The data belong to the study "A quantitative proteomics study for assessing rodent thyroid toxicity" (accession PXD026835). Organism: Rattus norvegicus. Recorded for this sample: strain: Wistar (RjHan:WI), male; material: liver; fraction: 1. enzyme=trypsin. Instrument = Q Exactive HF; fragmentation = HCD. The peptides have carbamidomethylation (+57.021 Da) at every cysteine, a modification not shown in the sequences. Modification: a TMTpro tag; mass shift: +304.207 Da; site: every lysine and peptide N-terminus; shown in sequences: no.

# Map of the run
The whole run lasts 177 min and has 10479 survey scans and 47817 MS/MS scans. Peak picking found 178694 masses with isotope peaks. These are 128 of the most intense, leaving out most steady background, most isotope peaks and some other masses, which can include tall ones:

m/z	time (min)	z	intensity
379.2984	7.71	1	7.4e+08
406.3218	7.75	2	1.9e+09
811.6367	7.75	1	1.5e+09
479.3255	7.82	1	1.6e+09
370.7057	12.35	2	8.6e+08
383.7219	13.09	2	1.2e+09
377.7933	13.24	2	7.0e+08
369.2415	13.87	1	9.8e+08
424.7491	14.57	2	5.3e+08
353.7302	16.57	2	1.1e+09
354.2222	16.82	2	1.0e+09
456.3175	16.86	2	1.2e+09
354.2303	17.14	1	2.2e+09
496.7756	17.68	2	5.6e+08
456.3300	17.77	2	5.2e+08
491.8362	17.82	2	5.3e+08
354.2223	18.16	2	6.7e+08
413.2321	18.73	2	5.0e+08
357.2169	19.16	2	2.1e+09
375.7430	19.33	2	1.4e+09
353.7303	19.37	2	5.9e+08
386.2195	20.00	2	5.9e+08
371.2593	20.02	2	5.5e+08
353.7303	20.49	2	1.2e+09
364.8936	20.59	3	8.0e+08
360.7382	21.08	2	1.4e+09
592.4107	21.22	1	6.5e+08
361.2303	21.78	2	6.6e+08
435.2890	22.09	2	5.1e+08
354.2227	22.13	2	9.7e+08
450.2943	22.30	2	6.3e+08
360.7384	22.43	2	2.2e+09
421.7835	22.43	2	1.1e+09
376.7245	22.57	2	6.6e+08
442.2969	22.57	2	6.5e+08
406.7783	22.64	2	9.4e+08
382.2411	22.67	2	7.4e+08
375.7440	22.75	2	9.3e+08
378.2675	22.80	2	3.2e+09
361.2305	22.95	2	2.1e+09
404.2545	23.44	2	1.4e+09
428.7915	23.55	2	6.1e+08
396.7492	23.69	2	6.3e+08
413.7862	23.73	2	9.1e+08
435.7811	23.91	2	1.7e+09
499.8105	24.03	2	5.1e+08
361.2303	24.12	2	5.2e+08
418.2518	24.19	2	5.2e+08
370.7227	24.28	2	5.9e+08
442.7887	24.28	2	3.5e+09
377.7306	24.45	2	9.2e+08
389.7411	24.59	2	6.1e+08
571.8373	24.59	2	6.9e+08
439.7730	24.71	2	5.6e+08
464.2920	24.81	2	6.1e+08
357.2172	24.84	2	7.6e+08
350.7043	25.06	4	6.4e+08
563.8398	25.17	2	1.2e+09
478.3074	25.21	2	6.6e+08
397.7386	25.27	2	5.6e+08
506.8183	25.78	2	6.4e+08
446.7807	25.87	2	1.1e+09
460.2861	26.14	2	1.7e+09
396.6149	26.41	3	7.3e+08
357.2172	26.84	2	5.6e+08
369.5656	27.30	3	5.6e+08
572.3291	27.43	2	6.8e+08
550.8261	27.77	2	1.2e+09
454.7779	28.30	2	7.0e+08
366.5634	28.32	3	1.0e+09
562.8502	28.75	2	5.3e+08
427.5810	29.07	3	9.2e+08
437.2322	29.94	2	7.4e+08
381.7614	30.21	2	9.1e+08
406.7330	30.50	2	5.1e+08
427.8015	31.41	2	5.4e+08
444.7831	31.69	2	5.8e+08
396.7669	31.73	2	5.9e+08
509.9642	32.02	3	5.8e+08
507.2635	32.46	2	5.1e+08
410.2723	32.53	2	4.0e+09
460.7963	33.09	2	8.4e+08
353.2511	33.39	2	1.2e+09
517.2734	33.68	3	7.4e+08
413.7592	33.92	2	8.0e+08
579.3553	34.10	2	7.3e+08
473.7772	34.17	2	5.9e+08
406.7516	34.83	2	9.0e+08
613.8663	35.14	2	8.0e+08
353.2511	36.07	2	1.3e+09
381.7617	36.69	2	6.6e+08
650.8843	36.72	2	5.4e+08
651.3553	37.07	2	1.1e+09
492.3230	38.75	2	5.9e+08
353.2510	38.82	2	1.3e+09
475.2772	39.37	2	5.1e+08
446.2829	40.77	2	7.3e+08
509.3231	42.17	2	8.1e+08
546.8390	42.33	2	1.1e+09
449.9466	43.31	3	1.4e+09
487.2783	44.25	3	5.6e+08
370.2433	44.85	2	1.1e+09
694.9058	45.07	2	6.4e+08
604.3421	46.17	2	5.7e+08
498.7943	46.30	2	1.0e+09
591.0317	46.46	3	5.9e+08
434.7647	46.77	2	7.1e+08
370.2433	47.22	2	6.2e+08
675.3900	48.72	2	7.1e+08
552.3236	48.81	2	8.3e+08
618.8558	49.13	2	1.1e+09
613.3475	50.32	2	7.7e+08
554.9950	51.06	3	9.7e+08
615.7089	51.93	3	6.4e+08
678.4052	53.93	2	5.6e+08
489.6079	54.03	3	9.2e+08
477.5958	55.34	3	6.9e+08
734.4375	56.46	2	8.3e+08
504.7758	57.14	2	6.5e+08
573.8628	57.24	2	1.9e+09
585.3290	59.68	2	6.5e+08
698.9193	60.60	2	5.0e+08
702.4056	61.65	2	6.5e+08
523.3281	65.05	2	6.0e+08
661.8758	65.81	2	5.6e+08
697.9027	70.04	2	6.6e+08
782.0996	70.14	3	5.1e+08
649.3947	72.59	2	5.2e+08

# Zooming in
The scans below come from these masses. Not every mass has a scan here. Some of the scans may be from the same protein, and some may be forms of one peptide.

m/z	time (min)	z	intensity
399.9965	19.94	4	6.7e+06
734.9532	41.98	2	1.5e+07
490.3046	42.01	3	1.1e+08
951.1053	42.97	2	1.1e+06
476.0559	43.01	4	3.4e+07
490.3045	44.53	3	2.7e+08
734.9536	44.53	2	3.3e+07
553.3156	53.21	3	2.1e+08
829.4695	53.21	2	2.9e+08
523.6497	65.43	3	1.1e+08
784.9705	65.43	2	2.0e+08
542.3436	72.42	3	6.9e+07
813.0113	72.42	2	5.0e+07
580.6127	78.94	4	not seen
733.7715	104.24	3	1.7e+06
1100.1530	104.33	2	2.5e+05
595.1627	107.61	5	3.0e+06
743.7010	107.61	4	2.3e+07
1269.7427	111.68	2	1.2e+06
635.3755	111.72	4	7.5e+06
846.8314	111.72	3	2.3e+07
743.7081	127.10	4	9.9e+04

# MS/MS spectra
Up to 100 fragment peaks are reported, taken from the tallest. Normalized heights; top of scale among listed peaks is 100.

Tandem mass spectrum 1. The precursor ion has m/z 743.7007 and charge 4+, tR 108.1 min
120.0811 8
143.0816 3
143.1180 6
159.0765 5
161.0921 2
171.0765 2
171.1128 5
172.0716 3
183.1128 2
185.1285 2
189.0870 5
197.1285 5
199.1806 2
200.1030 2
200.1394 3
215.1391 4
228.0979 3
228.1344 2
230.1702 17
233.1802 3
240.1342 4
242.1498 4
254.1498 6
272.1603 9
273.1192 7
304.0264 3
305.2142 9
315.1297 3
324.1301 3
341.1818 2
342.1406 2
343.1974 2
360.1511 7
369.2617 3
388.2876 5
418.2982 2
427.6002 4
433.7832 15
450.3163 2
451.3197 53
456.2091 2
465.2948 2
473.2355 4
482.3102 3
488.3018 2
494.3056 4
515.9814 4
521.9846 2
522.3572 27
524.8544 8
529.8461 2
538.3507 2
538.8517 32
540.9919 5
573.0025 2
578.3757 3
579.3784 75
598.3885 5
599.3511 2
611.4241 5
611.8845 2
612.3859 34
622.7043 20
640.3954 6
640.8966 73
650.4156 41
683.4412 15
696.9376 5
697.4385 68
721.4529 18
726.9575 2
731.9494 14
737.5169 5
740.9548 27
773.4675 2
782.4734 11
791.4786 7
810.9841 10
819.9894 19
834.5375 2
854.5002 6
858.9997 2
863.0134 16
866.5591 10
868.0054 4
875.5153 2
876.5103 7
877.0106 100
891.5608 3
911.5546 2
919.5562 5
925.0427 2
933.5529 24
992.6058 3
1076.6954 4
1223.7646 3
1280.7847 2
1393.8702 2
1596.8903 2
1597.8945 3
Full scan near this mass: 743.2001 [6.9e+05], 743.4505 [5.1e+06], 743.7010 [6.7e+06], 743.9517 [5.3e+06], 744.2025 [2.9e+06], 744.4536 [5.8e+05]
Potential peptides:
#1 KEPLFGISTGNIITGLAAGAK with an M+1 precursor [confident, 99%]
From: Carbamoyl-phosphate synthase [ammonia], mitochondrial (Cps1, P07756)
Annotated peaks: 451.3197 = y1 +K; 522.3572 = y2 +A; 579.3784 = y3 +G; 650.4156 = y4 +A; 721.4529 = y5 +A; 834.5375 = y6 +L; 891.5608 = y7 +G; 992.6058 = y8 +T; 737.5169 = b1 +K; 369.2617 = b1 2+; 866.5591 = b2 +E; 433.7832 = b2 2+; 482.3102 = b3 2+ +P; 1076.6954 = b4 +L; 538.8517 = b4 2+; 1223.7646 = b5 +F; 612.3859 = b5 2+; 1280.7847 = b6 +G; 640.8966 = b6 2+; 1393.8702 = b7 +I; 697.4385 = b7 2+; 740.9548 = b8 2+ +S; 791.4786 = b9 2+ +T; 819.9894 = b10 2+ +G; 877.0106 = b11 2+ +N; 933.5529 = b12 2+ +I; 529.8461 = b4-H2O 2+; 731.9494 = b8-H2O 2+; 782.4734 = b9-H2O 2+; 810.9841 = b10-H2O 2+; 868.0054 = b11-H2O 2+; 925.0427 = b12-NH3 2+; 143.0816 = int. AA; 143.1180 = int. GI-CO; 159.0765 = int. TG; 161.0921 = int. ST-CO; 171.0765 = int. ST-H2O; 171.1128 = int. GI; 172.0716 = int. GN; 185.1285 = int. LA; 189.0870 = int. ST; 197.1285 = int. IT-H2O; 200.1030 = int. AAG; 200.1394 = int. NI-CO; 215.1391 = int. IT; 228.1344 = int. NI; 242.1498 = int. GLA; 254.1498 = int. ITG-H2O; 272.1603 = int. ITG; 273.1192 = int. TGN; 343.1974 = int. TGLA; 360.1511 = int. STGN; 120.0811 = imm. F; 305.2142 = whole tag

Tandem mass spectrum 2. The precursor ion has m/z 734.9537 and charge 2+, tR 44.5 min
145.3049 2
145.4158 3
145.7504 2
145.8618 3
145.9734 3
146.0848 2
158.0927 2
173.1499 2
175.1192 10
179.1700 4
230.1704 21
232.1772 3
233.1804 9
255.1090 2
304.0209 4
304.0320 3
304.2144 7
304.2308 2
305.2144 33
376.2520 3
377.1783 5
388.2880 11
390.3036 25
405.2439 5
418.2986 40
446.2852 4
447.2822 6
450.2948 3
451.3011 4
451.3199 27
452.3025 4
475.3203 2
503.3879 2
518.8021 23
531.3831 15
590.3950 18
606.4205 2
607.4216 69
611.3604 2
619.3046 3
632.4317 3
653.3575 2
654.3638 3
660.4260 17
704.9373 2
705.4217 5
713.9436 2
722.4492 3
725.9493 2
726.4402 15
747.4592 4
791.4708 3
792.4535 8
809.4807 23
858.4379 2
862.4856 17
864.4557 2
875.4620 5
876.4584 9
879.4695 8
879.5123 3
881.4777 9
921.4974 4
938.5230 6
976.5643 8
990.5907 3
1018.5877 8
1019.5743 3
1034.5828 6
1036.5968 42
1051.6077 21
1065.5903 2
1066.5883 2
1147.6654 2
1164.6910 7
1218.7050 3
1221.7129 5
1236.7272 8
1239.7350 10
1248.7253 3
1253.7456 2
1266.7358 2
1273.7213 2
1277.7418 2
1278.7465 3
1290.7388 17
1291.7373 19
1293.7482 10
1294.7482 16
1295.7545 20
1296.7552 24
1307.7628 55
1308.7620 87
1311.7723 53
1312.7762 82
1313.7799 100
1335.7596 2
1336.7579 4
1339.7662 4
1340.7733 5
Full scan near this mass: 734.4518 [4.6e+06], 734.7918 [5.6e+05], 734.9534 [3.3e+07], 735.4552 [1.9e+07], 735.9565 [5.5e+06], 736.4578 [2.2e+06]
Potential peptides:
#1 ILESDRK [confident, 99%]
From: Carbamoyl-phosphate synthase [ammonia], mitochondrial (Cps1, P07756)
Annotated peaks: 451.3199 = y1 +K; 607.4216 = y2 +R; 722.4492 = y3 +D; 809.4807 = y4 +S; 405.2439 = y4 2+; 938.5230 = y5 +E; 1051.6077 = y6 +L; 418.2986 = b1 +I; 531.3831 = b2 +L; 660.4260 = b3 +E; 747.4592 = b4 +S; 862.4856 = b5 +D; 1018.5877 = b6 +R; 590.3950 = y2-NH3; 705.4217 = y3-NH3; 791.4708 = y4-H2O; 792.4535 = y4-NH3; 921.4974 = y5-NH3; 1034.5828 = y6-NH3; 390.3036 = a1; 503.3879 = a2; 632.4317 = a3; 990.5907 = a6; 725.9493 = precursor-H2O 2+; 726.4402 = precursor-NH3 2+; 305.2144 = whole tag

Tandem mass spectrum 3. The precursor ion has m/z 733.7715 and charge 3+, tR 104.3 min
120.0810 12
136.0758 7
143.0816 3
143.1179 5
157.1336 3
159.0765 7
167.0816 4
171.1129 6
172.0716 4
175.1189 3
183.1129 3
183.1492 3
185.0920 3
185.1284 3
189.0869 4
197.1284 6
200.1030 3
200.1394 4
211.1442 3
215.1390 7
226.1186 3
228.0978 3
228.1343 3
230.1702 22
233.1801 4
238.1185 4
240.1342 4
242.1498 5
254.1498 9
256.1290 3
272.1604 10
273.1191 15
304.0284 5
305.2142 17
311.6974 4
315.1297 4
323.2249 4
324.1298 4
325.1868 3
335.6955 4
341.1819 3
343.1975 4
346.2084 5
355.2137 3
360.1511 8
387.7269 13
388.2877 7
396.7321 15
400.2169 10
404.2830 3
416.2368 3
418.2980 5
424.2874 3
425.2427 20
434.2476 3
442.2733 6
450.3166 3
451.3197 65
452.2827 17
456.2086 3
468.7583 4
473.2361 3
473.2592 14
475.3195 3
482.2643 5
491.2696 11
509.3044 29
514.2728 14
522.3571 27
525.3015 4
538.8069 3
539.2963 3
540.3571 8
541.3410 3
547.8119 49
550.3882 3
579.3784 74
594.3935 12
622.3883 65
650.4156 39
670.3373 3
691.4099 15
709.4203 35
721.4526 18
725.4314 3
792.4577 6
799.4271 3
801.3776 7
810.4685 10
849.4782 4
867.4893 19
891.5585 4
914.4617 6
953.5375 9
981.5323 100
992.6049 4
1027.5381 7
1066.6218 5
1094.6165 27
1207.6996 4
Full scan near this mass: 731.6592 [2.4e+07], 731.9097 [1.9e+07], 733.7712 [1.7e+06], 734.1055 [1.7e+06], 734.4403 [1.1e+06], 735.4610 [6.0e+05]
Potential peptides:
#1 FGISTGNIITGLAAGAK [confident, 99%]
From: Carbamoyl-phosphate synthase [ammonia], mitochondrial (Cps1, P07756)
Annotated peaks: 451.3197 = y1 +K; 522.3571 = y2 +A; 579.3784 = y3 +G; 650.4156 = y4 +A; 721.4526 = y5 +A; 891.5585 = y7 +GL; 992.6049 = y8 +T; 452.2827 = b1 +F; 509.3044 = b2 +G; 622.3883 = b3 +I; 709.4203 = b4 +S; 810.4685 = b5 +T; 867.4893 = b6 +G; 981.5323 = b7 +N; 1094.6165 = b8 +I; 1207.6996 = b9 +I; 691.4099 = b4-H2O; 792.4577 = b5-H2O; 849.4782 = b6-H2O; 424.2874 = a1; 594.3935 = a3; 953.5375 = a7; 1066.6218 = a8; 143.0816 = int. AA; 143.1179 = int. GI-CO; 157.1336 = int. LA-CO; 159.0765 = int. TG; 171.1129 = int. GI; 172.0716 = int. GN; 185.1284 = int. LA; 189.0869 = int. ST; 197.1284 = int. IT-H2O; 200.1030 = int. AAG; 200.1394 = int. NI-CO; 215.1390 = int. IT; 228.1343 = int. NI; 242.1498 = int. GLA; 254.1498 = int. ITG-H2O; 272.1604 = int. ITG; 273.1191 = int. TGN; 343.1975 = int. TGLA; 360.1511 = int. STGN; 120.0810 = imm. F; 305.2142 = whole tag

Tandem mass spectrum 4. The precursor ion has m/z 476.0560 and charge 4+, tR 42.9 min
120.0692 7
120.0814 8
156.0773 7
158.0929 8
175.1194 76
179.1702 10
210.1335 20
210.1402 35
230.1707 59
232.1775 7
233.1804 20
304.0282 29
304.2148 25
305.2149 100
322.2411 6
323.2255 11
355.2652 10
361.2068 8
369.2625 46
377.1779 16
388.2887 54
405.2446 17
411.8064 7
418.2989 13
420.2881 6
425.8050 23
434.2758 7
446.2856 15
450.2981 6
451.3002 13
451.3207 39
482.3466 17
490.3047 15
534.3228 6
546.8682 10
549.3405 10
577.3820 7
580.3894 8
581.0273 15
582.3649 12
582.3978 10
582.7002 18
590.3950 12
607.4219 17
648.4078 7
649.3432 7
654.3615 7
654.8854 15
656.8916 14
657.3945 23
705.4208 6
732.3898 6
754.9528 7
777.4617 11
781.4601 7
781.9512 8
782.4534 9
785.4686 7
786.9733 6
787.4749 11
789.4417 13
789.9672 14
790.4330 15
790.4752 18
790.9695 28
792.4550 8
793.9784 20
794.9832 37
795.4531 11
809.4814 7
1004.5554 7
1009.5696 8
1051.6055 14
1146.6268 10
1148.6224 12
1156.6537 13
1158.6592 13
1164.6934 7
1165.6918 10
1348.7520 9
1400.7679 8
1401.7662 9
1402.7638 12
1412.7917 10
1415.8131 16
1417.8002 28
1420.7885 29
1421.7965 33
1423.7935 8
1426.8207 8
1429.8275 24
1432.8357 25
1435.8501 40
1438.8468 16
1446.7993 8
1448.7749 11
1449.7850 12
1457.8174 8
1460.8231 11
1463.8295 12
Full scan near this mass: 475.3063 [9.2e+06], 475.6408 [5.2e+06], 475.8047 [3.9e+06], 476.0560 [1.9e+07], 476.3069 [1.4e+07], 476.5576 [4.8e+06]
Relative to scan 2, the neutral mass is about 432.30 Da heavier. Recurring here: scan 2's y1, y2, y4, y4 2+ and y6.
Potential peptides:
#1 KILESDRK [confident, 99%]
From: Carbamoyl-phosphate synthase [ammonia], mitochondrial (Cps1, P07756)
Annotated peaks: 451.3207 = y1 +K; 607.4219 = y2 +R; 304.2148 = y2 2+; 809.4814 = y4 +SD; 405.2446 = y4 2+; 1051.6055 = y6 +LE; 1164.6934 = y7 +I; 369.2625 = b1 2+ +K; 425.8050 = b2 2+ +I; 482.3466 = b3 2+ +L; 546.8682 = b4 2+ +E; 705.4208 = y3-NH3; 792.4550 = y4-NH3; 305.2149 = whole tag; 1165.6918 = y7 isotope

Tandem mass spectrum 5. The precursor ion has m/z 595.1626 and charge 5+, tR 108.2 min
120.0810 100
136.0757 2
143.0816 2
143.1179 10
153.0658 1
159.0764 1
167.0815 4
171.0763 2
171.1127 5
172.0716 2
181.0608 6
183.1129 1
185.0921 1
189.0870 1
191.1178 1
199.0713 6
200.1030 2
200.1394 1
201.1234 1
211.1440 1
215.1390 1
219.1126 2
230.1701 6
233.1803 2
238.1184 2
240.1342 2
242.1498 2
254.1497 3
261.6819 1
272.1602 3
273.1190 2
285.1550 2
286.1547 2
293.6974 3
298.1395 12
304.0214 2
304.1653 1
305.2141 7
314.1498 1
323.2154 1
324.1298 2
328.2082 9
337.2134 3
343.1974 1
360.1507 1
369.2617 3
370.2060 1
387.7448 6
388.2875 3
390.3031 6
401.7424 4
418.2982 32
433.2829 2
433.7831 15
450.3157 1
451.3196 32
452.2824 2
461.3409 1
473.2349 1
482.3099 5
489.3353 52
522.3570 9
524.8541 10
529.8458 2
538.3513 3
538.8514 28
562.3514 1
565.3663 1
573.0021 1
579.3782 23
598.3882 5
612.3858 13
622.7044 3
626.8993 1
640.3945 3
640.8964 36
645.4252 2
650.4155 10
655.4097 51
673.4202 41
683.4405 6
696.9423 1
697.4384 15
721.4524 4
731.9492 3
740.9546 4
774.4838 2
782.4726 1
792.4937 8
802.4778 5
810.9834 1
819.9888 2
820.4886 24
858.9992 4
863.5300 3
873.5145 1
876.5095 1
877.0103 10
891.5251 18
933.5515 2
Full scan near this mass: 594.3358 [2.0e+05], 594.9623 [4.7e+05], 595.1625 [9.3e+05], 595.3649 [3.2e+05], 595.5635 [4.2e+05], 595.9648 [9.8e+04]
Potential peptides:
#1 KEPLFGISTGNIITGLAAGAK with an M+1 precursor [confident, 99%]
From: Carbamoyl-phosphate synthase [ammonia], mitochondrial (Cps1, P07756)
Annotated peaks: 451.3196 = y1 +K; 522.3570 = y2 +A; 261.6819 = y2 2+; 579.3782 = y3 +G; 650.4155 = y4 +A; 721.4524 = y5 +A; 369.2617 = b1 2+ +K; 433.7831 = b2 2+ +E; 482.3099 = b3 2+ +P; 538.8514 = b4 2+ +L; 612.3858 = b5 2+ +F; 640.8964 = b6 2+ +G; 697.4384 = b7 2+ +I; 740.9546 = b8 2+ +S; 819.9888 = b10 2+ +TG; 877.0103 = b11 2+ +N; 933.5515 = b12 2+ +I; 562.3514 = y3-NH3; 529.8458 = b4-H2O 2+; 731.9492 = b8-H2O 2+; 782.4726 = b9-H2O 2+; 810.9834 = b10-H2O 2+; 143.0816 = int. AA; 143.1179 = int. GI-CO; 159.0764 = int. TG; 171.0763 = int. ST-H2O; 171.1127 = int. GI; 172.0716 = int. GN; 183.1129 = int. IS-H2O; 189.0870 = int. ST; 200.1030 = int. AAG; 201.1234 = int. IS; 211.1440 = int. PL; 215.1390 = int. IT; 242.1498 = int. GLA; 254.1497 = int. ITG-H2O; 272.1602 = int. ITG; 273.1190 = int. TGN; 285.1550 = int. GNI; 343.1974 = int. TGLA; 360.1507 = int. STGN; 120.0810 = imm. F; 305.2141 = whole tag; 820.4886 = b10 2+ isotope

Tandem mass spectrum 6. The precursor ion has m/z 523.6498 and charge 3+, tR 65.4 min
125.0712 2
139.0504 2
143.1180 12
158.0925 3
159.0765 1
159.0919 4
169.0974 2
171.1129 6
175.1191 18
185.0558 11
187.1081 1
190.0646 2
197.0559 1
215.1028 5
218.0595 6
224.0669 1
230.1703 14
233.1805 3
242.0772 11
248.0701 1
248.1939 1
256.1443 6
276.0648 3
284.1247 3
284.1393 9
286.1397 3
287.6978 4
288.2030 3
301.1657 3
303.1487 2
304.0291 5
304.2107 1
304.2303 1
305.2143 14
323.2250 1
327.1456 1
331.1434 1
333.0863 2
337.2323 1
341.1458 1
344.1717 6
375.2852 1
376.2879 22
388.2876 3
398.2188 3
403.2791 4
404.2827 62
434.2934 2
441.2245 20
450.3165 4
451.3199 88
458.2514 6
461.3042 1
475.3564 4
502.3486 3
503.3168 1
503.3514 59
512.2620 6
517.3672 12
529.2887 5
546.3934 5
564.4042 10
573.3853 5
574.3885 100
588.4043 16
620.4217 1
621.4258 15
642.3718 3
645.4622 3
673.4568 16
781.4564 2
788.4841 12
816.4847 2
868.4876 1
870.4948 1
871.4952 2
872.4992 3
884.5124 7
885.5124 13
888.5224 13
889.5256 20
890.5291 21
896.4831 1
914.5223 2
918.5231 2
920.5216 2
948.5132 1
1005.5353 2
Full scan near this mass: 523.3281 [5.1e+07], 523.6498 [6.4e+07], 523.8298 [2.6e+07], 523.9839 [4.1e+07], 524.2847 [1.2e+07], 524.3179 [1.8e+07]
Potential peptides:
#1 VVAVDCGIK [confident, 99%]
From: Carbamoyl-phosphate synthase [ammonia], mitochondrial (Cps1, P07756)
Annotated peaks: 451.3199 = y1 +K; 564.4042 = y2 +I; 621.4258 = y3 +G; 781.4564 = y4 +C; 896.4831 = y5 +D; 404.2827 = b1 +V; 503.3514 = b2 +V; 574.3885 = b3 +A; 673.4568 = b4 +V; 788.4841 = b5 +D; 948.5132 = b6 +C; 1005.5353 = b7 +G; 434.2934 = y1-NH3; 376.2879 = a1; 475.3564 = a2; 546.3934 = a3; 645.4622 = a4; 920.5216 = a6; 143.1180 = int. VA-CO; 171.1129 = int. VA; 187.1081 = int. VD-CO; 190.0646 = int. CG-CO; 215.1028 = int. VD; 218.0595 = int. CG; 248.0701 = int. DC-CO; 276.0648 = int. DC; 286.1397 = int. AVD; 331.1434 = int. CGI; 333.0863 = int. DCG; 305.2143 = whole tag

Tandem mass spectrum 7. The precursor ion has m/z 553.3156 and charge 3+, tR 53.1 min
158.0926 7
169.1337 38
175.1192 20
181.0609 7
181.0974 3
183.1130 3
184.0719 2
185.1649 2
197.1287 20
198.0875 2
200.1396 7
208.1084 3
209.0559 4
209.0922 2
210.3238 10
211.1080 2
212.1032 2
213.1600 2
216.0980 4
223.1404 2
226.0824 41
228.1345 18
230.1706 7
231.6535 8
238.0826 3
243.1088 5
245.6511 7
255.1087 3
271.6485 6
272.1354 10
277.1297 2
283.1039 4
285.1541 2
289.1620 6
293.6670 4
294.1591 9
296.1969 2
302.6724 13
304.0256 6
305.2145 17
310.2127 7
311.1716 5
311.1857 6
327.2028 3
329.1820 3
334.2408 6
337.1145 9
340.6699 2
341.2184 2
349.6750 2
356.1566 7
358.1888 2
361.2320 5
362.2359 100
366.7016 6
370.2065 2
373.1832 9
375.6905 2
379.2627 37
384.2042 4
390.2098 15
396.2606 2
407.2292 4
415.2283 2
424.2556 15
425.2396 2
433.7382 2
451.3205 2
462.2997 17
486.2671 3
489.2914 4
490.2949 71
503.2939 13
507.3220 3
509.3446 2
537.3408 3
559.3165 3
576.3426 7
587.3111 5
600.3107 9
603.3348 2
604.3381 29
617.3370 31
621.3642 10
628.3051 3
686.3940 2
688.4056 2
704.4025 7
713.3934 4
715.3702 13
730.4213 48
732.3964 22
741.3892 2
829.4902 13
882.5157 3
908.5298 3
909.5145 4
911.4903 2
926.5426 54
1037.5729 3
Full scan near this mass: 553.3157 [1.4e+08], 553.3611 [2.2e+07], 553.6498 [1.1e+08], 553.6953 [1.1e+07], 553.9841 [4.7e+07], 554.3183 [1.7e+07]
Potential peptides:
#1 GQNQPVLNITNR [confident, 99%]
From: Carbamoyl-phosphate synthase [ammonia], mitochondrial (Cps1, P07756)
Annotated peaks: 175.1192 = y1 +R; 289.1620 = y2 +N; 390.2098 = y3 +T; 503.2939 = y4 +I; 617.3370 = y5 +N; 730.4213 = y6 +L; 829.4902 = y7 +V; 926.5426 = y8 +P; 362.2359 = b1 +G; 490.2949 = b2 +Q; 604.3381 = b3 +N; 732.3964 = b4 +Q; 158.0926 = y1-NH3; 272.1354 = y2-NH3; 373.1832 = y3-NH3; 486.2671 = y4-NH3; 600.3107 = y5-NH3; 713.3934 = y6-NH3; 908.5298 = y8-H2O; 909.5145 = y8-NH3; 1037.5729 = y9-NH3; 587.3111 = b3-NH3; 715.3702 = b4-NH3; 911.4903 = b6-NH3; 334.2408 = a1; 462.2997 = a2; 576.3426 = a3; 704.4025 = a4; 169.1337 = int. PV-CO; 185.1649 = int. VL-CO; 197.1287 = int. PV; 198.0875 = int. TN-H2O; 200.1396 = int. LN-CO; 213.1600 = int. VL; 216.0980 = int. TN; 228.1345 = int. LN; 243.1088 = int. QN; 310.2127 = int. PVL; 311.1716 = int. NIT-H2O; 327.2028 = int. VLN; 329.1820 = int. NIT; 341.2184 = int. LNI; 424.2556 = int. PVLN; 537.3408 = int. PVLNI; 305.2145 = whole tag

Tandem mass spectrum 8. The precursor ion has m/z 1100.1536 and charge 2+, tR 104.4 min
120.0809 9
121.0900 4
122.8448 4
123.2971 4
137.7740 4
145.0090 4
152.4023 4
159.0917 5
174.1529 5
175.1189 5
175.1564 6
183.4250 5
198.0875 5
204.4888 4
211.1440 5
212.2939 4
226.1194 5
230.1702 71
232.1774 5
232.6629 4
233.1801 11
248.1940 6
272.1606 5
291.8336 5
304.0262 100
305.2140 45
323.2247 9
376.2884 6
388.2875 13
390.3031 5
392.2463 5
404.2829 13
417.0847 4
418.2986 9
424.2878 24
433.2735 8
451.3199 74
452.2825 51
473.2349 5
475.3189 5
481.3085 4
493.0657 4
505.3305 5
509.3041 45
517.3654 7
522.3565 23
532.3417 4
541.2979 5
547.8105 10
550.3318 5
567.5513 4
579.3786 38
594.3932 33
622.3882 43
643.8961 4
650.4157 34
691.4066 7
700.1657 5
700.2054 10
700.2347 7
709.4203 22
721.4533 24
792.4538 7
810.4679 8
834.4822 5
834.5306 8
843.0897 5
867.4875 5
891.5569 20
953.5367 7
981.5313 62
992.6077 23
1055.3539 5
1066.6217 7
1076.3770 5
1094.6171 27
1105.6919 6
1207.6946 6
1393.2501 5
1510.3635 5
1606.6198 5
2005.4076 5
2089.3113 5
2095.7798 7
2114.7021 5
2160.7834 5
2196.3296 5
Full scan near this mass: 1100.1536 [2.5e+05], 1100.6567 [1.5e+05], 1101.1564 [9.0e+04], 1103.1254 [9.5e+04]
Same neutral mass as scan 3, in a different charge state and at about the same time. Recurring here: scan 3's b9, y1, y2, y3, y4, y5, y7 and y8.
Potential peptides:
#1 FGISTGNIITGLAAGAK [confident, 99%]
From: Carbamoyl-phosphate synthase [ammonia], mitochondrial (Cps1, P07756)
Annotated peaks: 451.3199 = y1 +K; 522.3565 = y2 +A; 579.3786 = y3 +G; 650.4157 = y4 +A; 721.4533 = y5 +A; 834.5306 = y6 +L; 891.5569 = y7 +G; 992.6077 = y8 +T; 1105.6919 = y9 +I; 452.2825 = b1 +F; 509.3041 = b2 +G; 622.3882 = b3 +I; 709.4203 = b4 +S; 810.4679 = b5 +T; 867.4875 = b6 +G; 981.5313 = b7 +N; 1094.6171 = b8 +I; 1207.6946 = b9 +I; 505.3305 = y2-NH3; 691.4066 = b4-H2O; 792.4538 = b5-H2O; 424.2878 = a1; 481.3085 = a2; 594.3932 = a3; 953.5367 = a7; 1066.6217 = a8; 272.1606 = int. ITG; 120.0809 = imm. F; 305.2140 = whole tag

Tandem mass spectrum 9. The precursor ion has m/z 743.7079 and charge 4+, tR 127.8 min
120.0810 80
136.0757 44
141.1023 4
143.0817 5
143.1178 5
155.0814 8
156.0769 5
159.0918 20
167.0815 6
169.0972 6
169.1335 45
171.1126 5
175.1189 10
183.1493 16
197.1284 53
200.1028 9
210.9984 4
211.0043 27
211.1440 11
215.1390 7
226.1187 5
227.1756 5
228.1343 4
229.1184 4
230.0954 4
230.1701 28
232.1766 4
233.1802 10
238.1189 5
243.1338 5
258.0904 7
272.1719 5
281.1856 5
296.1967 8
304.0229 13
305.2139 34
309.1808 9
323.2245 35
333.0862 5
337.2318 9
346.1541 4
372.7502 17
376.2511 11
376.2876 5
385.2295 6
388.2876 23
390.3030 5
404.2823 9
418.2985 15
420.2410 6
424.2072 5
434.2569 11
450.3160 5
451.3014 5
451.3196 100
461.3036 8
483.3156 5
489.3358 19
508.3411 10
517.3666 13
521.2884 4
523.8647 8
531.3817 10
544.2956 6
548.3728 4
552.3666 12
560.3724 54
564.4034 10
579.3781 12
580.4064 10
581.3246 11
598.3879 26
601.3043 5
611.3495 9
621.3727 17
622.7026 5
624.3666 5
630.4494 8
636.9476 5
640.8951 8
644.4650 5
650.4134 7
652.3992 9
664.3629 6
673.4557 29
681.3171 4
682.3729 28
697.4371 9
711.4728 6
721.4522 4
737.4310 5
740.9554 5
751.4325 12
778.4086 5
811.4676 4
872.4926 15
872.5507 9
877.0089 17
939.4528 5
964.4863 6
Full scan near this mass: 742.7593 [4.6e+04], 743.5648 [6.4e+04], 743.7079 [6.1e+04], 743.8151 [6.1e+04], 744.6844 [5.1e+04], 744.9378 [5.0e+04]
Potential peptides:
#1 KEPLFGISTGNIITGLAAGAK with an M+1 precursor [leaning, 70%]
From: Carbamoyl-phosphate synthase [ammonia], mitochondrial (Cps1, P07756), if the peptide is right
Annotated peaks: 451.3196 = y1 +K; 579.3781 = y3 +GA; 650.4134 = y4 +A; 721.4522 = y5 +A; 640.8951 = b6 2+; 697.4371 = b7 2+ +I; 740.9554 = b8 2+ +S; 877.0089 = b11 2+ +TGN; 737.4310 = y13-NH3 2+; 811.4676 = b10-NH3 2+; 120.0810 = imm. F; 305.2139 = whole tag

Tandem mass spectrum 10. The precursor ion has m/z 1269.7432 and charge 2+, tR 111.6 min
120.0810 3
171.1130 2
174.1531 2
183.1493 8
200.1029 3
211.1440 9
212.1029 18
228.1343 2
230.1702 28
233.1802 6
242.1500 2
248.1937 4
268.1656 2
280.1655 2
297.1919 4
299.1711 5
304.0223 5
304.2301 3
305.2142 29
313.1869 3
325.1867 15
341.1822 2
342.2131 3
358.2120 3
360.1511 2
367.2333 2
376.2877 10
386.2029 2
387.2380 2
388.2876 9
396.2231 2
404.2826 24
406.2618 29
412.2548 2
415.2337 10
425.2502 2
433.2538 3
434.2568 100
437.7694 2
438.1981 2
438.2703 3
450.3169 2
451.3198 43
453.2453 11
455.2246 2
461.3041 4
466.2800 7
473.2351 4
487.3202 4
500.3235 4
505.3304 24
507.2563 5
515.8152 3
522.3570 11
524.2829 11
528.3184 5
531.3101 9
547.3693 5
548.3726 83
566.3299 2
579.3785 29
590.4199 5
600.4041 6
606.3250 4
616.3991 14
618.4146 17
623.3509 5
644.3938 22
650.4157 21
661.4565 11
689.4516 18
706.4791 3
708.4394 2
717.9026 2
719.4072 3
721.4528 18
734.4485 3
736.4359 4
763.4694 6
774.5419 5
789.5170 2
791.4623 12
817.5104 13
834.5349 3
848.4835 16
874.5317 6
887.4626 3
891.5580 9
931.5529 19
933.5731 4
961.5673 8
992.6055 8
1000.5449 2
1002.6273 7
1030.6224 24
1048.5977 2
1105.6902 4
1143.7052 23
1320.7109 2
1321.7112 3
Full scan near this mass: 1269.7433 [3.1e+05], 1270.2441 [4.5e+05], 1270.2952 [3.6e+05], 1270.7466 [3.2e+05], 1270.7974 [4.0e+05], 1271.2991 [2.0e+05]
Against scan 3, this peptide measures about 339.18 Da heavier. Shared peaks include scan 3's y1, y2, y3, y4, y5, y7 and y8. Shifted by that mass: scan 3's b1 to 791.4623 (b4 here), b2 to 848.4835 (b5 here), b3 to 961.5673 (b6 here), b4 to 1048.5977 (b7 here), b7 to 1320.7109 (b10 here).
Potential peptides:
#1 EPLFGISTGNIITGLAAGAK [confident, 99%]
From: Carbamoyl-phosphate synthase [ammonia], mitochondrial (Cps1, P07756)
Annotated peaks: 451.3198 = y1 +K; 522.3570 = y2 +A; 579.3785 = y3 +G; 650.4157 = y4 +A; 721.4528 = y5 +A; 834.5349 = y6 +L; 891.5580 = y7 +G; 992.6055 = y8 +T; 1105.6902 = y9 +I; 434.2568 = b1 +E; 531.3101 = b2 +P; 644.3938 = b3 +L; 791.4623 = b4 +F; 848.4835 = b5 +G; 961.5673 = b6 +I; 1048.5977 = b7 +S; 1320.7109 = b10 +TGN; 505.3304 = y2-NH3; 817.5104 = y6-NH3; 406.2618 = a1; 616.3991 = a3; 763.4694 = a4; 933.5731 = a6; 171.1130 = int. GI; 183.1493 = int. PL-CO; 200.1029 = int. AAG; 211.1440 = int. PL; 228.1343 = int. NI; 242.1500 = int. GLA; 313.1869 = int. GLAA; 358.2120 = int. PLF; 360.1511 = int. STGN; 386.2029 = int. TGNI; 415.2337 = int. PLFG; 528.3184 = int. PLFGI; 120.0810 = imm. F; 305.2142 = whole tag; 1321.7112 = b10 isotope
Probably mixed in: VTIAQGGVLPNIQAVLLPK (2+, m/z 1270.30): 548.3726 = y2; 618.4146 = b3; 661.4565 = y3; 689.4516 = b4; 774.5419 = y4; 874.5317 = b6; 931.5529 = b7; 1030.6224 = b8; 1143.7052 = b9

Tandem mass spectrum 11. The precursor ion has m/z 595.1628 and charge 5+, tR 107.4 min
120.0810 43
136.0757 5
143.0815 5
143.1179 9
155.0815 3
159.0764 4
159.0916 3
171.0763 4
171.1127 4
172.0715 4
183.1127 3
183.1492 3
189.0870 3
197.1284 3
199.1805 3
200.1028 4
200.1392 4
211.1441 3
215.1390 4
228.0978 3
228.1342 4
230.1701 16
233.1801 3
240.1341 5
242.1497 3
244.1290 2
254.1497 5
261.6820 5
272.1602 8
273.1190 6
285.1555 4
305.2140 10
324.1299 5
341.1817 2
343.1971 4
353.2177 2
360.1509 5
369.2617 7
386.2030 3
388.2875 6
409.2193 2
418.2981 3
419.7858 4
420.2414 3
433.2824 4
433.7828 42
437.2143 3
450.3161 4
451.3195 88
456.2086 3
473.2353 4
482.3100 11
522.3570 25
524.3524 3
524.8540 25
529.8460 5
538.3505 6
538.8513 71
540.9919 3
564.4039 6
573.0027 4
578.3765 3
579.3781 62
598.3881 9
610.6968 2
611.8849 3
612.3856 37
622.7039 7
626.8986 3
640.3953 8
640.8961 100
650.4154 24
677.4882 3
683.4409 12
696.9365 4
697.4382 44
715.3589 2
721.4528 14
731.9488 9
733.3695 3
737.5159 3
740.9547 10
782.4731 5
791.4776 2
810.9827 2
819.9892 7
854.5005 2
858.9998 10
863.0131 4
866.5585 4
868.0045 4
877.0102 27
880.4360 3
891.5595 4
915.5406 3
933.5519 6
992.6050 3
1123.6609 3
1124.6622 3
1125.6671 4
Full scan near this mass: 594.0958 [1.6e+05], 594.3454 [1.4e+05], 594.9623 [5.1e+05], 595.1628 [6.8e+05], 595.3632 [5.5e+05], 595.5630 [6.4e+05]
Potential peptides:
#1 KEPLFGISTGNIITGLAAGAK with an M+1 precursor [confident, 99%]
From: Carbamoyl-phosphate synthase [ammonia], mitochondrial (Cps1, P07756)
Annotated peaks: 451.3195 = y1 +K; 522.3570 = y2 +A; 261.6820 = y2 2+; 579.3781 = y3 +G; 650.4154 = y4 +A; 721.4528 = y5 +A; 891.5595 = y7 +GL; 992.6050 = y8 +T; 737.5159 = b1 +K; 369.2617 = b1 2+; 866.5585 = b2 +E; 433.7828 = b2 2+; 482.3100 = b3 2+ +P; 538.8513 = b4 2+ +L; 612.3856 = b5 2+ +F; 640.8961 = b6 2+ +G; 697.4382 = b7 2+ +I; 740.9547 = b8 2+ +S; 791.4776 = b9 2+ +T; 819.9892 = b10 2+ +G; 877.0102 = b11 2+ +N; 933.5519 = b12 2+ +I; 1125.6671 = b16 2+; 529.8460 = b4-H2O 2+; 731.9488 = b8-H2O 2+; 782.4731 = b9-H2O 2+; 810.9827 = b10-H2O 2+; 868.0045 = b11-H2O 2+; 143.0815 = int. AA; 143.1179 = int. GI-CO; 159.0764 = int. TG; 171.0763 = int. ST-H2O; 171.1127 = int. GI; 172.0715 = int. GN; 183.1492 = int. PL-CO; 189.0870 = int. ST; 197.1284 = int. IT-H2O; 200.1028 = int. AAG; 200.1392 = int. NI-CO; 211.1441 = int. PL; 215.1390 = int. IT; 228.1342 = int. NI; 242.1497 = int. GLA; 254.1497 = int. ITG-H2O; 272.1602 = int. ITG; 273.1190 = int. TGN; 285.1555 = int. GNI; 343.1971 = int. TGLA; 360.1509 = int. STGN; 386.2030 = int. TGNI; 120.0810 = imm. F; 305.2140 = whole tag

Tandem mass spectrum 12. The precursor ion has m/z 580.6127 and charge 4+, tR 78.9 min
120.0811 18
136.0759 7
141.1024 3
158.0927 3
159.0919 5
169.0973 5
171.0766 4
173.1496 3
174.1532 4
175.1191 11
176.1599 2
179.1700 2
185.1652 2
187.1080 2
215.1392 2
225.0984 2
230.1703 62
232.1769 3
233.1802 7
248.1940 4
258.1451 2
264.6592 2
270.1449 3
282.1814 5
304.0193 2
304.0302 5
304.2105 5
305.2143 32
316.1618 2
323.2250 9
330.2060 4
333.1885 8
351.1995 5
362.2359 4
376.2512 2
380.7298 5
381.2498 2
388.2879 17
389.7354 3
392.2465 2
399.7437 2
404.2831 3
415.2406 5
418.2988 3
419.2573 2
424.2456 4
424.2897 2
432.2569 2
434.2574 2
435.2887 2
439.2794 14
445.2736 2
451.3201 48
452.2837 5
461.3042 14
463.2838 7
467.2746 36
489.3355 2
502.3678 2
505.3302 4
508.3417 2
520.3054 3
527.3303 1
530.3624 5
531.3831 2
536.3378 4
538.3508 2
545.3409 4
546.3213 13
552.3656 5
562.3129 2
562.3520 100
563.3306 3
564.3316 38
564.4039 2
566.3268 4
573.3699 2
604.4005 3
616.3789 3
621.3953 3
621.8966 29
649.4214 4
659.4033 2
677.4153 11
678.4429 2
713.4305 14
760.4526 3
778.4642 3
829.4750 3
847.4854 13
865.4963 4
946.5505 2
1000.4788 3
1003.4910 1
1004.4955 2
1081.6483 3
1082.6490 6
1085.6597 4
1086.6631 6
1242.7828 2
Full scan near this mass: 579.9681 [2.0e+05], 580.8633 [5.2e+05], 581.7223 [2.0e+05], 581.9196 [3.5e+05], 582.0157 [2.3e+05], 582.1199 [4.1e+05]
Potential peptides:
#1 GTTITSVLPKPALVASR [confident, 99%]
From: Carbamoyl-phosphate synthase [ammonia], mitochondrial (Cps1, P07756)
Annotated peaks: 175.1191 = y1 +R; 333.1885 = y3 +AS; 432.2569 = y4 +V; 545.3409 = y5 +L; 616.3789 = y6 +A; 713.4305 = y7 +P; 573.3699 = y8 2+ +K; 1242.7828 = y9 +P; 621.8966 = y9 2+; 678.4429 = y10 2+ +L; 362.2359 = b1 +G; 463.2838 = b2 +T; 564.3316 = b3 +T; 677.4153 = b4 +I; 778.4642 = b5 +T; 865.4963 = b6 +S; 158.0927 = y1-NH3; 316.1618 = y3-NH3; 527.3303 = y5-H2O; 264.6592 = y5-NH3 2+; 445.2736 = b2-H2O; 546.3213 = b3-H2O; 659.4033 = b4-H2O; 760.4526 = b5-H2O; 847.4854 = b6-H2O; 946.5505 = b7-H2O; 435.2887 = a2; 536.3378 = a3; 649.4214 = a4; 258.1451 = int. VAS; 282.1814 = int. PAL; 381.2498 = int. PALV; 452.2837 = int. PALVA; 305.2143 = whole tag

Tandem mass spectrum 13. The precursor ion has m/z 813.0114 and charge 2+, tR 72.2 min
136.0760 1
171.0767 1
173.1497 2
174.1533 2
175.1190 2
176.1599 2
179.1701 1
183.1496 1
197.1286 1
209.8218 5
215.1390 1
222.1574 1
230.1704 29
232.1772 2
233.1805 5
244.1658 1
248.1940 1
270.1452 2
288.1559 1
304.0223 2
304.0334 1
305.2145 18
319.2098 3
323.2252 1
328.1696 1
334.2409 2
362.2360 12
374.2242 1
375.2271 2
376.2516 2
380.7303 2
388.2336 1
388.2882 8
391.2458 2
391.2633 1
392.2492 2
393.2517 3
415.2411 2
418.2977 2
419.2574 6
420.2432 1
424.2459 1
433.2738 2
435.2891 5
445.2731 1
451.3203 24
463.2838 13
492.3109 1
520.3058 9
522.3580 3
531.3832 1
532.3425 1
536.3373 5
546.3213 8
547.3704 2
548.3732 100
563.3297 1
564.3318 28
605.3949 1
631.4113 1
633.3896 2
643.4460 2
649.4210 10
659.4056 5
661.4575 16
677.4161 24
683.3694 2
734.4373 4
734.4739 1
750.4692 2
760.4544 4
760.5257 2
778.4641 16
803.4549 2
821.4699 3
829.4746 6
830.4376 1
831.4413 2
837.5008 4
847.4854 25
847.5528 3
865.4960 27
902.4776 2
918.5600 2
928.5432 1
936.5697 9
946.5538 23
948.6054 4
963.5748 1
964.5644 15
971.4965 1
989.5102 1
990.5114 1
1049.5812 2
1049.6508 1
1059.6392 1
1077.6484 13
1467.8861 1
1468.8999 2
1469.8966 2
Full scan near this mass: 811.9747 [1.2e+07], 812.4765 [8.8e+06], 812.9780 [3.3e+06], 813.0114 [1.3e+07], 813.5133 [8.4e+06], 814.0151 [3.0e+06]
Relative to scan 12, the neutral mass is about 694.41 Da lighter. The peaks in common include that scan's b1, b2, b3, b4, b5 and b6. Shifted by that mass: that scan's y9 to 548.3732 (y2 here).
Potential peptides:
#1 GTTITSVLPK [confident, 99%]
From: Carbamoyl-phosphate synthase [ammonia], mitochondrial (Cps1, P07756)
Annotated peaks: 451.3203 = y1 +K; 548.3732 = y2 +P; 661.4575 = y3 +L; 760.5257 = y4 +V; 847.5528 = y5 +S; 948.6054 = y6 +T; 362.2360 = b1 +G; 463.2838 = b2 +T; 564.3318 = b3 +T; 677.4161 = b4 +I; 778.4641 = b5 +T; 865.4960 = b6 +S; 964.5644 = b7 +V; 1077.6484 = b8 +L; 643.4460 = y3-H2O; 445.2731 = b2-H2O; 546.3213 = b3-H2O; 659.4056 = b4-H2O; 760.4544 = b5-H2O; 847.4854 = b6-H2O; 946.5538 = b7-H2O; 1059.6392 = b8-H2O; 334.2409 = a1; 435.2891 = a2; 536.3373 = a3; 649.4210 = a4; 750.4692 = a5; 837.5008 = a6; 936.5697 = a7; 1049.6508 = a8; 197.1286 = int. TI-H2O; 215.1390 = int. TI; 270.1452 = int. TSV-H2O; 288.1559 = int. TSV; 305.2145 = whole tag

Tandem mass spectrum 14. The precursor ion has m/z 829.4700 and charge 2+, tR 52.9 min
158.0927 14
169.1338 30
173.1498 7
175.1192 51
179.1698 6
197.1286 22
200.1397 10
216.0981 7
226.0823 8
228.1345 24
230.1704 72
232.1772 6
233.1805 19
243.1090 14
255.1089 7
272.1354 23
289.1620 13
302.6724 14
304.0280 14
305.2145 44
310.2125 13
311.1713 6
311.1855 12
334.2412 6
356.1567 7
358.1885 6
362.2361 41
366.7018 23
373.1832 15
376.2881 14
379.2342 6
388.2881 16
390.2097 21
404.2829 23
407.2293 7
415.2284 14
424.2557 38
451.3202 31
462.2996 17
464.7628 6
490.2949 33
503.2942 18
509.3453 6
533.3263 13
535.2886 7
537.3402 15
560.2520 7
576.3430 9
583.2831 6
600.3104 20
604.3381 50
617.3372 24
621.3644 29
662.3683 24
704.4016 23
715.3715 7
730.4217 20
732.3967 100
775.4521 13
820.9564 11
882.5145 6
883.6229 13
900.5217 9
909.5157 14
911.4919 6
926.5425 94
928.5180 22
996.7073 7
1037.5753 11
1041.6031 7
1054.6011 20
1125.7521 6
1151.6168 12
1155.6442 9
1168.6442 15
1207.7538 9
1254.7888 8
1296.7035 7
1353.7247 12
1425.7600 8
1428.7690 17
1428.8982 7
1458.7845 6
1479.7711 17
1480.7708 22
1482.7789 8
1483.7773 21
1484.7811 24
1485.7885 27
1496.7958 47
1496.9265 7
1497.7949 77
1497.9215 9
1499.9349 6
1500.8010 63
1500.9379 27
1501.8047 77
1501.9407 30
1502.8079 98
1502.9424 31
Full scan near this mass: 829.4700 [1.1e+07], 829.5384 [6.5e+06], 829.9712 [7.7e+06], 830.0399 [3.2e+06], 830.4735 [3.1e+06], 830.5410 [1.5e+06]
Same neutral mass as scan 7, in a different charge state and at about the same time. Recurring here: scan 7's b4, y1, y2, y3, y4, y5, y6 and y8.
Potential peptides:
#1 GQNQPVLNITNR [confident, 99%]
From: Carbamoyl-phosphate synthase [ammonia], mitochondrial (Cps1, P07756)
Annotated peaks: 175.1192 = y1 +R; 289.1620 = y2 +N; 390.2097 = y3 +T; 503.2942 = y4 +I; 617.3372 = y5 +N; 730.4217 = y6 +L; 926.5425 = y8 +PV; 1054.6011 = y9 +Q; 1168.6442 = y10 +N; 1296.7035 = y11 +Q; 362.2361 = b1 +G; 490.2949 = b2 +Q; 604.3381 = b3 +N; 732.3967 = b4 +Q; 928.5180 = b6 +PV; 1041.6031 = b7 +L; 1155.6442 = b8 +N; 158.0927 = y1-NH3; 272.1354 = y2-NH3; 373.1832 = y3-NH3; 600.3104 = y5-NH3; 909.5157 = y8-NH3; 1037.5753 = y9-NH3; 1151.6168 = y10-NH3; 715.3715 = b4-NH3; 911.4919 = b6-NH3; 334.2412 = a1; 462.2996 = a2; 576.3430 = a3; 704.4016 = a4; 900.5217 = a6; 820.9564 = precursor-NH3 2+; 310.2125 = int. PVL; 424.2557 = int. PVLN; 537.3402 = int. PVLNI; 305.2145 = whole tag

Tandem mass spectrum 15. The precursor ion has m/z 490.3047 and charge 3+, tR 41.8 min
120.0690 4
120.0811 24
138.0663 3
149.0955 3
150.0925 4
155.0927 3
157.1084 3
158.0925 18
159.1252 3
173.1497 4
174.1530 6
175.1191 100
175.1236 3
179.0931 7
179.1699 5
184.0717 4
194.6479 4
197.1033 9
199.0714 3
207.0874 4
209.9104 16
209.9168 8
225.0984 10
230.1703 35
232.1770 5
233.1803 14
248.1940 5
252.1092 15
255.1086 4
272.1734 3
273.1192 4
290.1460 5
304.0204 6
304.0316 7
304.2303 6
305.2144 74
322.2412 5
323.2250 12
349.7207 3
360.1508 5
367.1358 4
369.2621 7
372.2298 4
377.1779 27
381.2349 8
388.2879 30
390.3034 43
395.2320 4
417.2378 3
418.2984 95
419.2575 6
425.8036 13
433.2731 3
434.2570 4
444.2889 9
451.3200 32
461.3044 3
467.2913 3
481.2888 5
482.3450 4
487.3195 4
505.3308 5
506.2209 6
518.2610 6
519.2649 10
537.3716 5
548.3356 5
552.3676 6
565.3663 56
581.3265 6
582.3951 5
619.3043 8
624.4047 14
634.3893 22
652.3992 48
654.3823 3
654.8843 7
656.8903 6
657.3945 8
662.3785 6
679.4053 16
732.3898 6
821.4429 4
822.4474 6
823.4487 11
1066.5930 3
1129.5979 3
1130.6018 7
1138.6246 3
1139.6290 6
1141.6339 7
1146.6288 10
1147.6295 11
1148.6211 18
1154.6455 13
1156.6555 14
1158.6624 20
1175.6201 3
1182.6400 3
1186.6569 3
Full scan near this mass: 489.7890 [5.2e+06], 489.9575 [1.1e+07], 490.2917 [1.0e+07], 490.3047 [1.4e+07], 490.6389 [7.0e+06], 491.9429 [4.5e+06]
Compared with scan 4, the neutral mass is about 432.30 Da lighter. The peaks in common include that scan's b1 2+, b2 2+ and b3 2+. Shifted by that mass: scan 4's y2 to 175.1191 (y1 here), y4 to 377.1779 (y3 here), y6 to 619.3043 (y5 here), y7 to 732.3898 (y6 here).
Potential peptides:
#1 KILESDR [confident, 99%]
From: Carbamoyl-phosphate synthase [ammonia], mitochondrial (Cps1, P07756)
Annotated peaks: 175.1191 = y1 +R; 290.1460 = y2 +D; 377.1779 = y3 +S; 506.2209 = y4 +E; 619.3043 = y5 +L; 732.3898 = y6 +I; 369.2621 = b1 2+ +K; 425.8036 = b2 2+ +I; 482.3450 = b3 2+ +L; 157.1084 = y1-H2O; 158.0925 = y1-NH3; 273.1192 = y2-NH3; 360.1508 = y3-NH3; 305.2144 = whole tag

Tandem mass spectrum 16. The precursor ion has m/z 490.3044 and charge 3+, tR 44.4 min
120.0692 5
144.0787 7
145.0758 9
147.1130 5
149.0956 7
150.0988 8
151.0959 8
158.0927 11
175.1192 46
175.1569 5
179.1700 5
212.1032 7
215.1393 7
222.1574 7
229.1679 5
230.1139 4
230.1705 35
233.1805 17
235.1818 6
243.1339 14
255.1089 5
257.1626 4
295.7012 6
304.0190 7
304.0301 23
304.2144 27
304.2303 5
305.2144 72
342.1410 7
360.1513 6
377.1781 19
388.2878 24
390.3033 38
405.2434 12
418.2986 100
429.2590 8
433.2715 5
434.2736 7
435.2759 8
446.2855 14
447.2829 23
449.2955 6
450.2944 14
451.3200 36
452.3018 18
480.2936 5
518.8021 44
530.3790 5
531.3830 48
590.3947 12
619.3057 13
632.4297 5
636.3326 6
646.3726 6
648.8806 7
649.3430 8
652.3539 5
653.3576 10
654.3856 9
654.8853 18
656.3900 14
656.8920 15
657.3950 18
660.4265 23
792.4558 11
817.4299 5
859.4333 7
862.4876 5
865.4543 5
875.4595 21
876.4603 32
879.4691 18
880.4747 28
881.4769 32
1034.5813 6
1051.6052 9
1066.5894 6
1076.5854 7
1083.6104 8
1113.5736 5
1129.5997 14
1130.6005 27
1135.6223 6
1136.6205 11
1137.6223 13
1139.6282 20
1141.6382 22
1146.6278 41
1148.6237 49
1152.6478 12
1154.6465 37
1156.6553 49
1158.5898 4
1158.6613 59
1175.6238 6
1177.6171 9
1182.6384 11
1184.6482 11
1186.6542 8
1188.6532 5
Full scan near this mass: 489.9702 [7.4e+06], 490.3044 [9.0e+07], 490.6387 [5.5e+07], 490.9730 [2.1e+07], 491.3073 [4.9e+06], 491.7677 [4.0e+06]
Same neutral mass as scan 2, in a different charge state and at about the same time. Shared peaks include that scan's b1, b2, b3, b5, y1, y4 2+ and y6.
Potential peptides:
#1 ILESDRK [fairly confident, 90%]
From: Carbamoyl-phosphate synthase [ammonia], mitochondrial (Cps1, P07756)
Annotated peaks: 451.3200 = y1 +K; 304.2144 = y2 2+ +R; 405.2434 = y4 2+ +SD; 1051.6052 = y6 +LE; 418.2986 = b1 +I; 531.3830 = b2 +L; 660.4265 = b3 +E; 862.4876 = b5 +SD; 590.3947 = y2-NH3; 295.7012 = y2-NH3 2+; 792.4558 = y4-NH3; 1034.5813 = y6-NH3; 390.3033 = a1; 632.4297 = a3; 305.2144 = whole tag

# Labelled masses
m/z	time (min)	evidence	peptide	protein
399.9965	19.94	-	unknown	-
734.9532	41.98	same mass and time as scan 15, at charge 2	KILESDR	Cps1
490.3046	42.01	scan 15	KILESDR	Cps1
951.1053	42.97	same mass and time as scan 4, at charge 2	KILESDRK	Cps1
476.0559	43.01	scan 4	KILESDRK	Cps1
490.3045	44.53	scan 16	ILESDRK	Cps1
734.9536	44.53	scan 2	ILESDRK	Cps1
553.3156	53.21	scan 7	GQNQPVLNITNR	Cps1
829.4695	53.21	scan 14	GQNQPVLNITNR	Cps1
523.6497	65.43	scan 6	VVAVDCGIK	Cps1
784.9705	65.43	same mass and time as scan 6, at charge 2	VVAVDCGIK	Cps1
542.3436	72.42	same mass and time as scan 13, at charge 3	GTTITSVLPK	Cps1
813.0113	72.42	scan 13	GTTITSVLPK	Cps1
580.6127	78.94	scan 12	GTTITSVLPKPALVASR	Cps1
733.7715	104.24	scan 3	FGISTGNIITGLAAGAK	Cps1
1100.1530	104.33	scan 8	FGISTGNIITGLAAGAK	Cps1
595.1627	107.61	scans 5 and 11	KEPLFGISTGNIITGLAAGAK with an M+1 precursor	Cps1
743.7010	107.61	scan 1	KEPLFGISTGNIITGLAAGAK with an M+1 precursor	Cps1
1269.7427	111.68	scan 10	EPLFGISTGNIITGLAAGAK	Cps1
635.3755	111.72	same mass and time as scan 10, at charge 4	EPLFGISTGNIITGLAAGAK	Cps1
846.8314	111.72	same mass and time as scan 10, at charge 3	EPLFGISTGNIITGLAAGAK	Cps1
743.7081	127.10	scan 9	KEPLFGISTGNIITGLAAGAK with an M+1 precursor (uncertain)	Cps1, if the peptide is right

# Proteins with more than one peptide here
- Scans 1, 2, 3, 4, 5, 6, 7, 8, 10, 11, 12, 13, 14, 15 and 16: 10 peptides of Carbamoyl-phosphate synthase [ammonia], mitochondrial (Cps1, P07756). These scans cover residues 220-228, 280-307, 317-328 and 403-419 of its 1500 residues. Scan 9 may belong here too.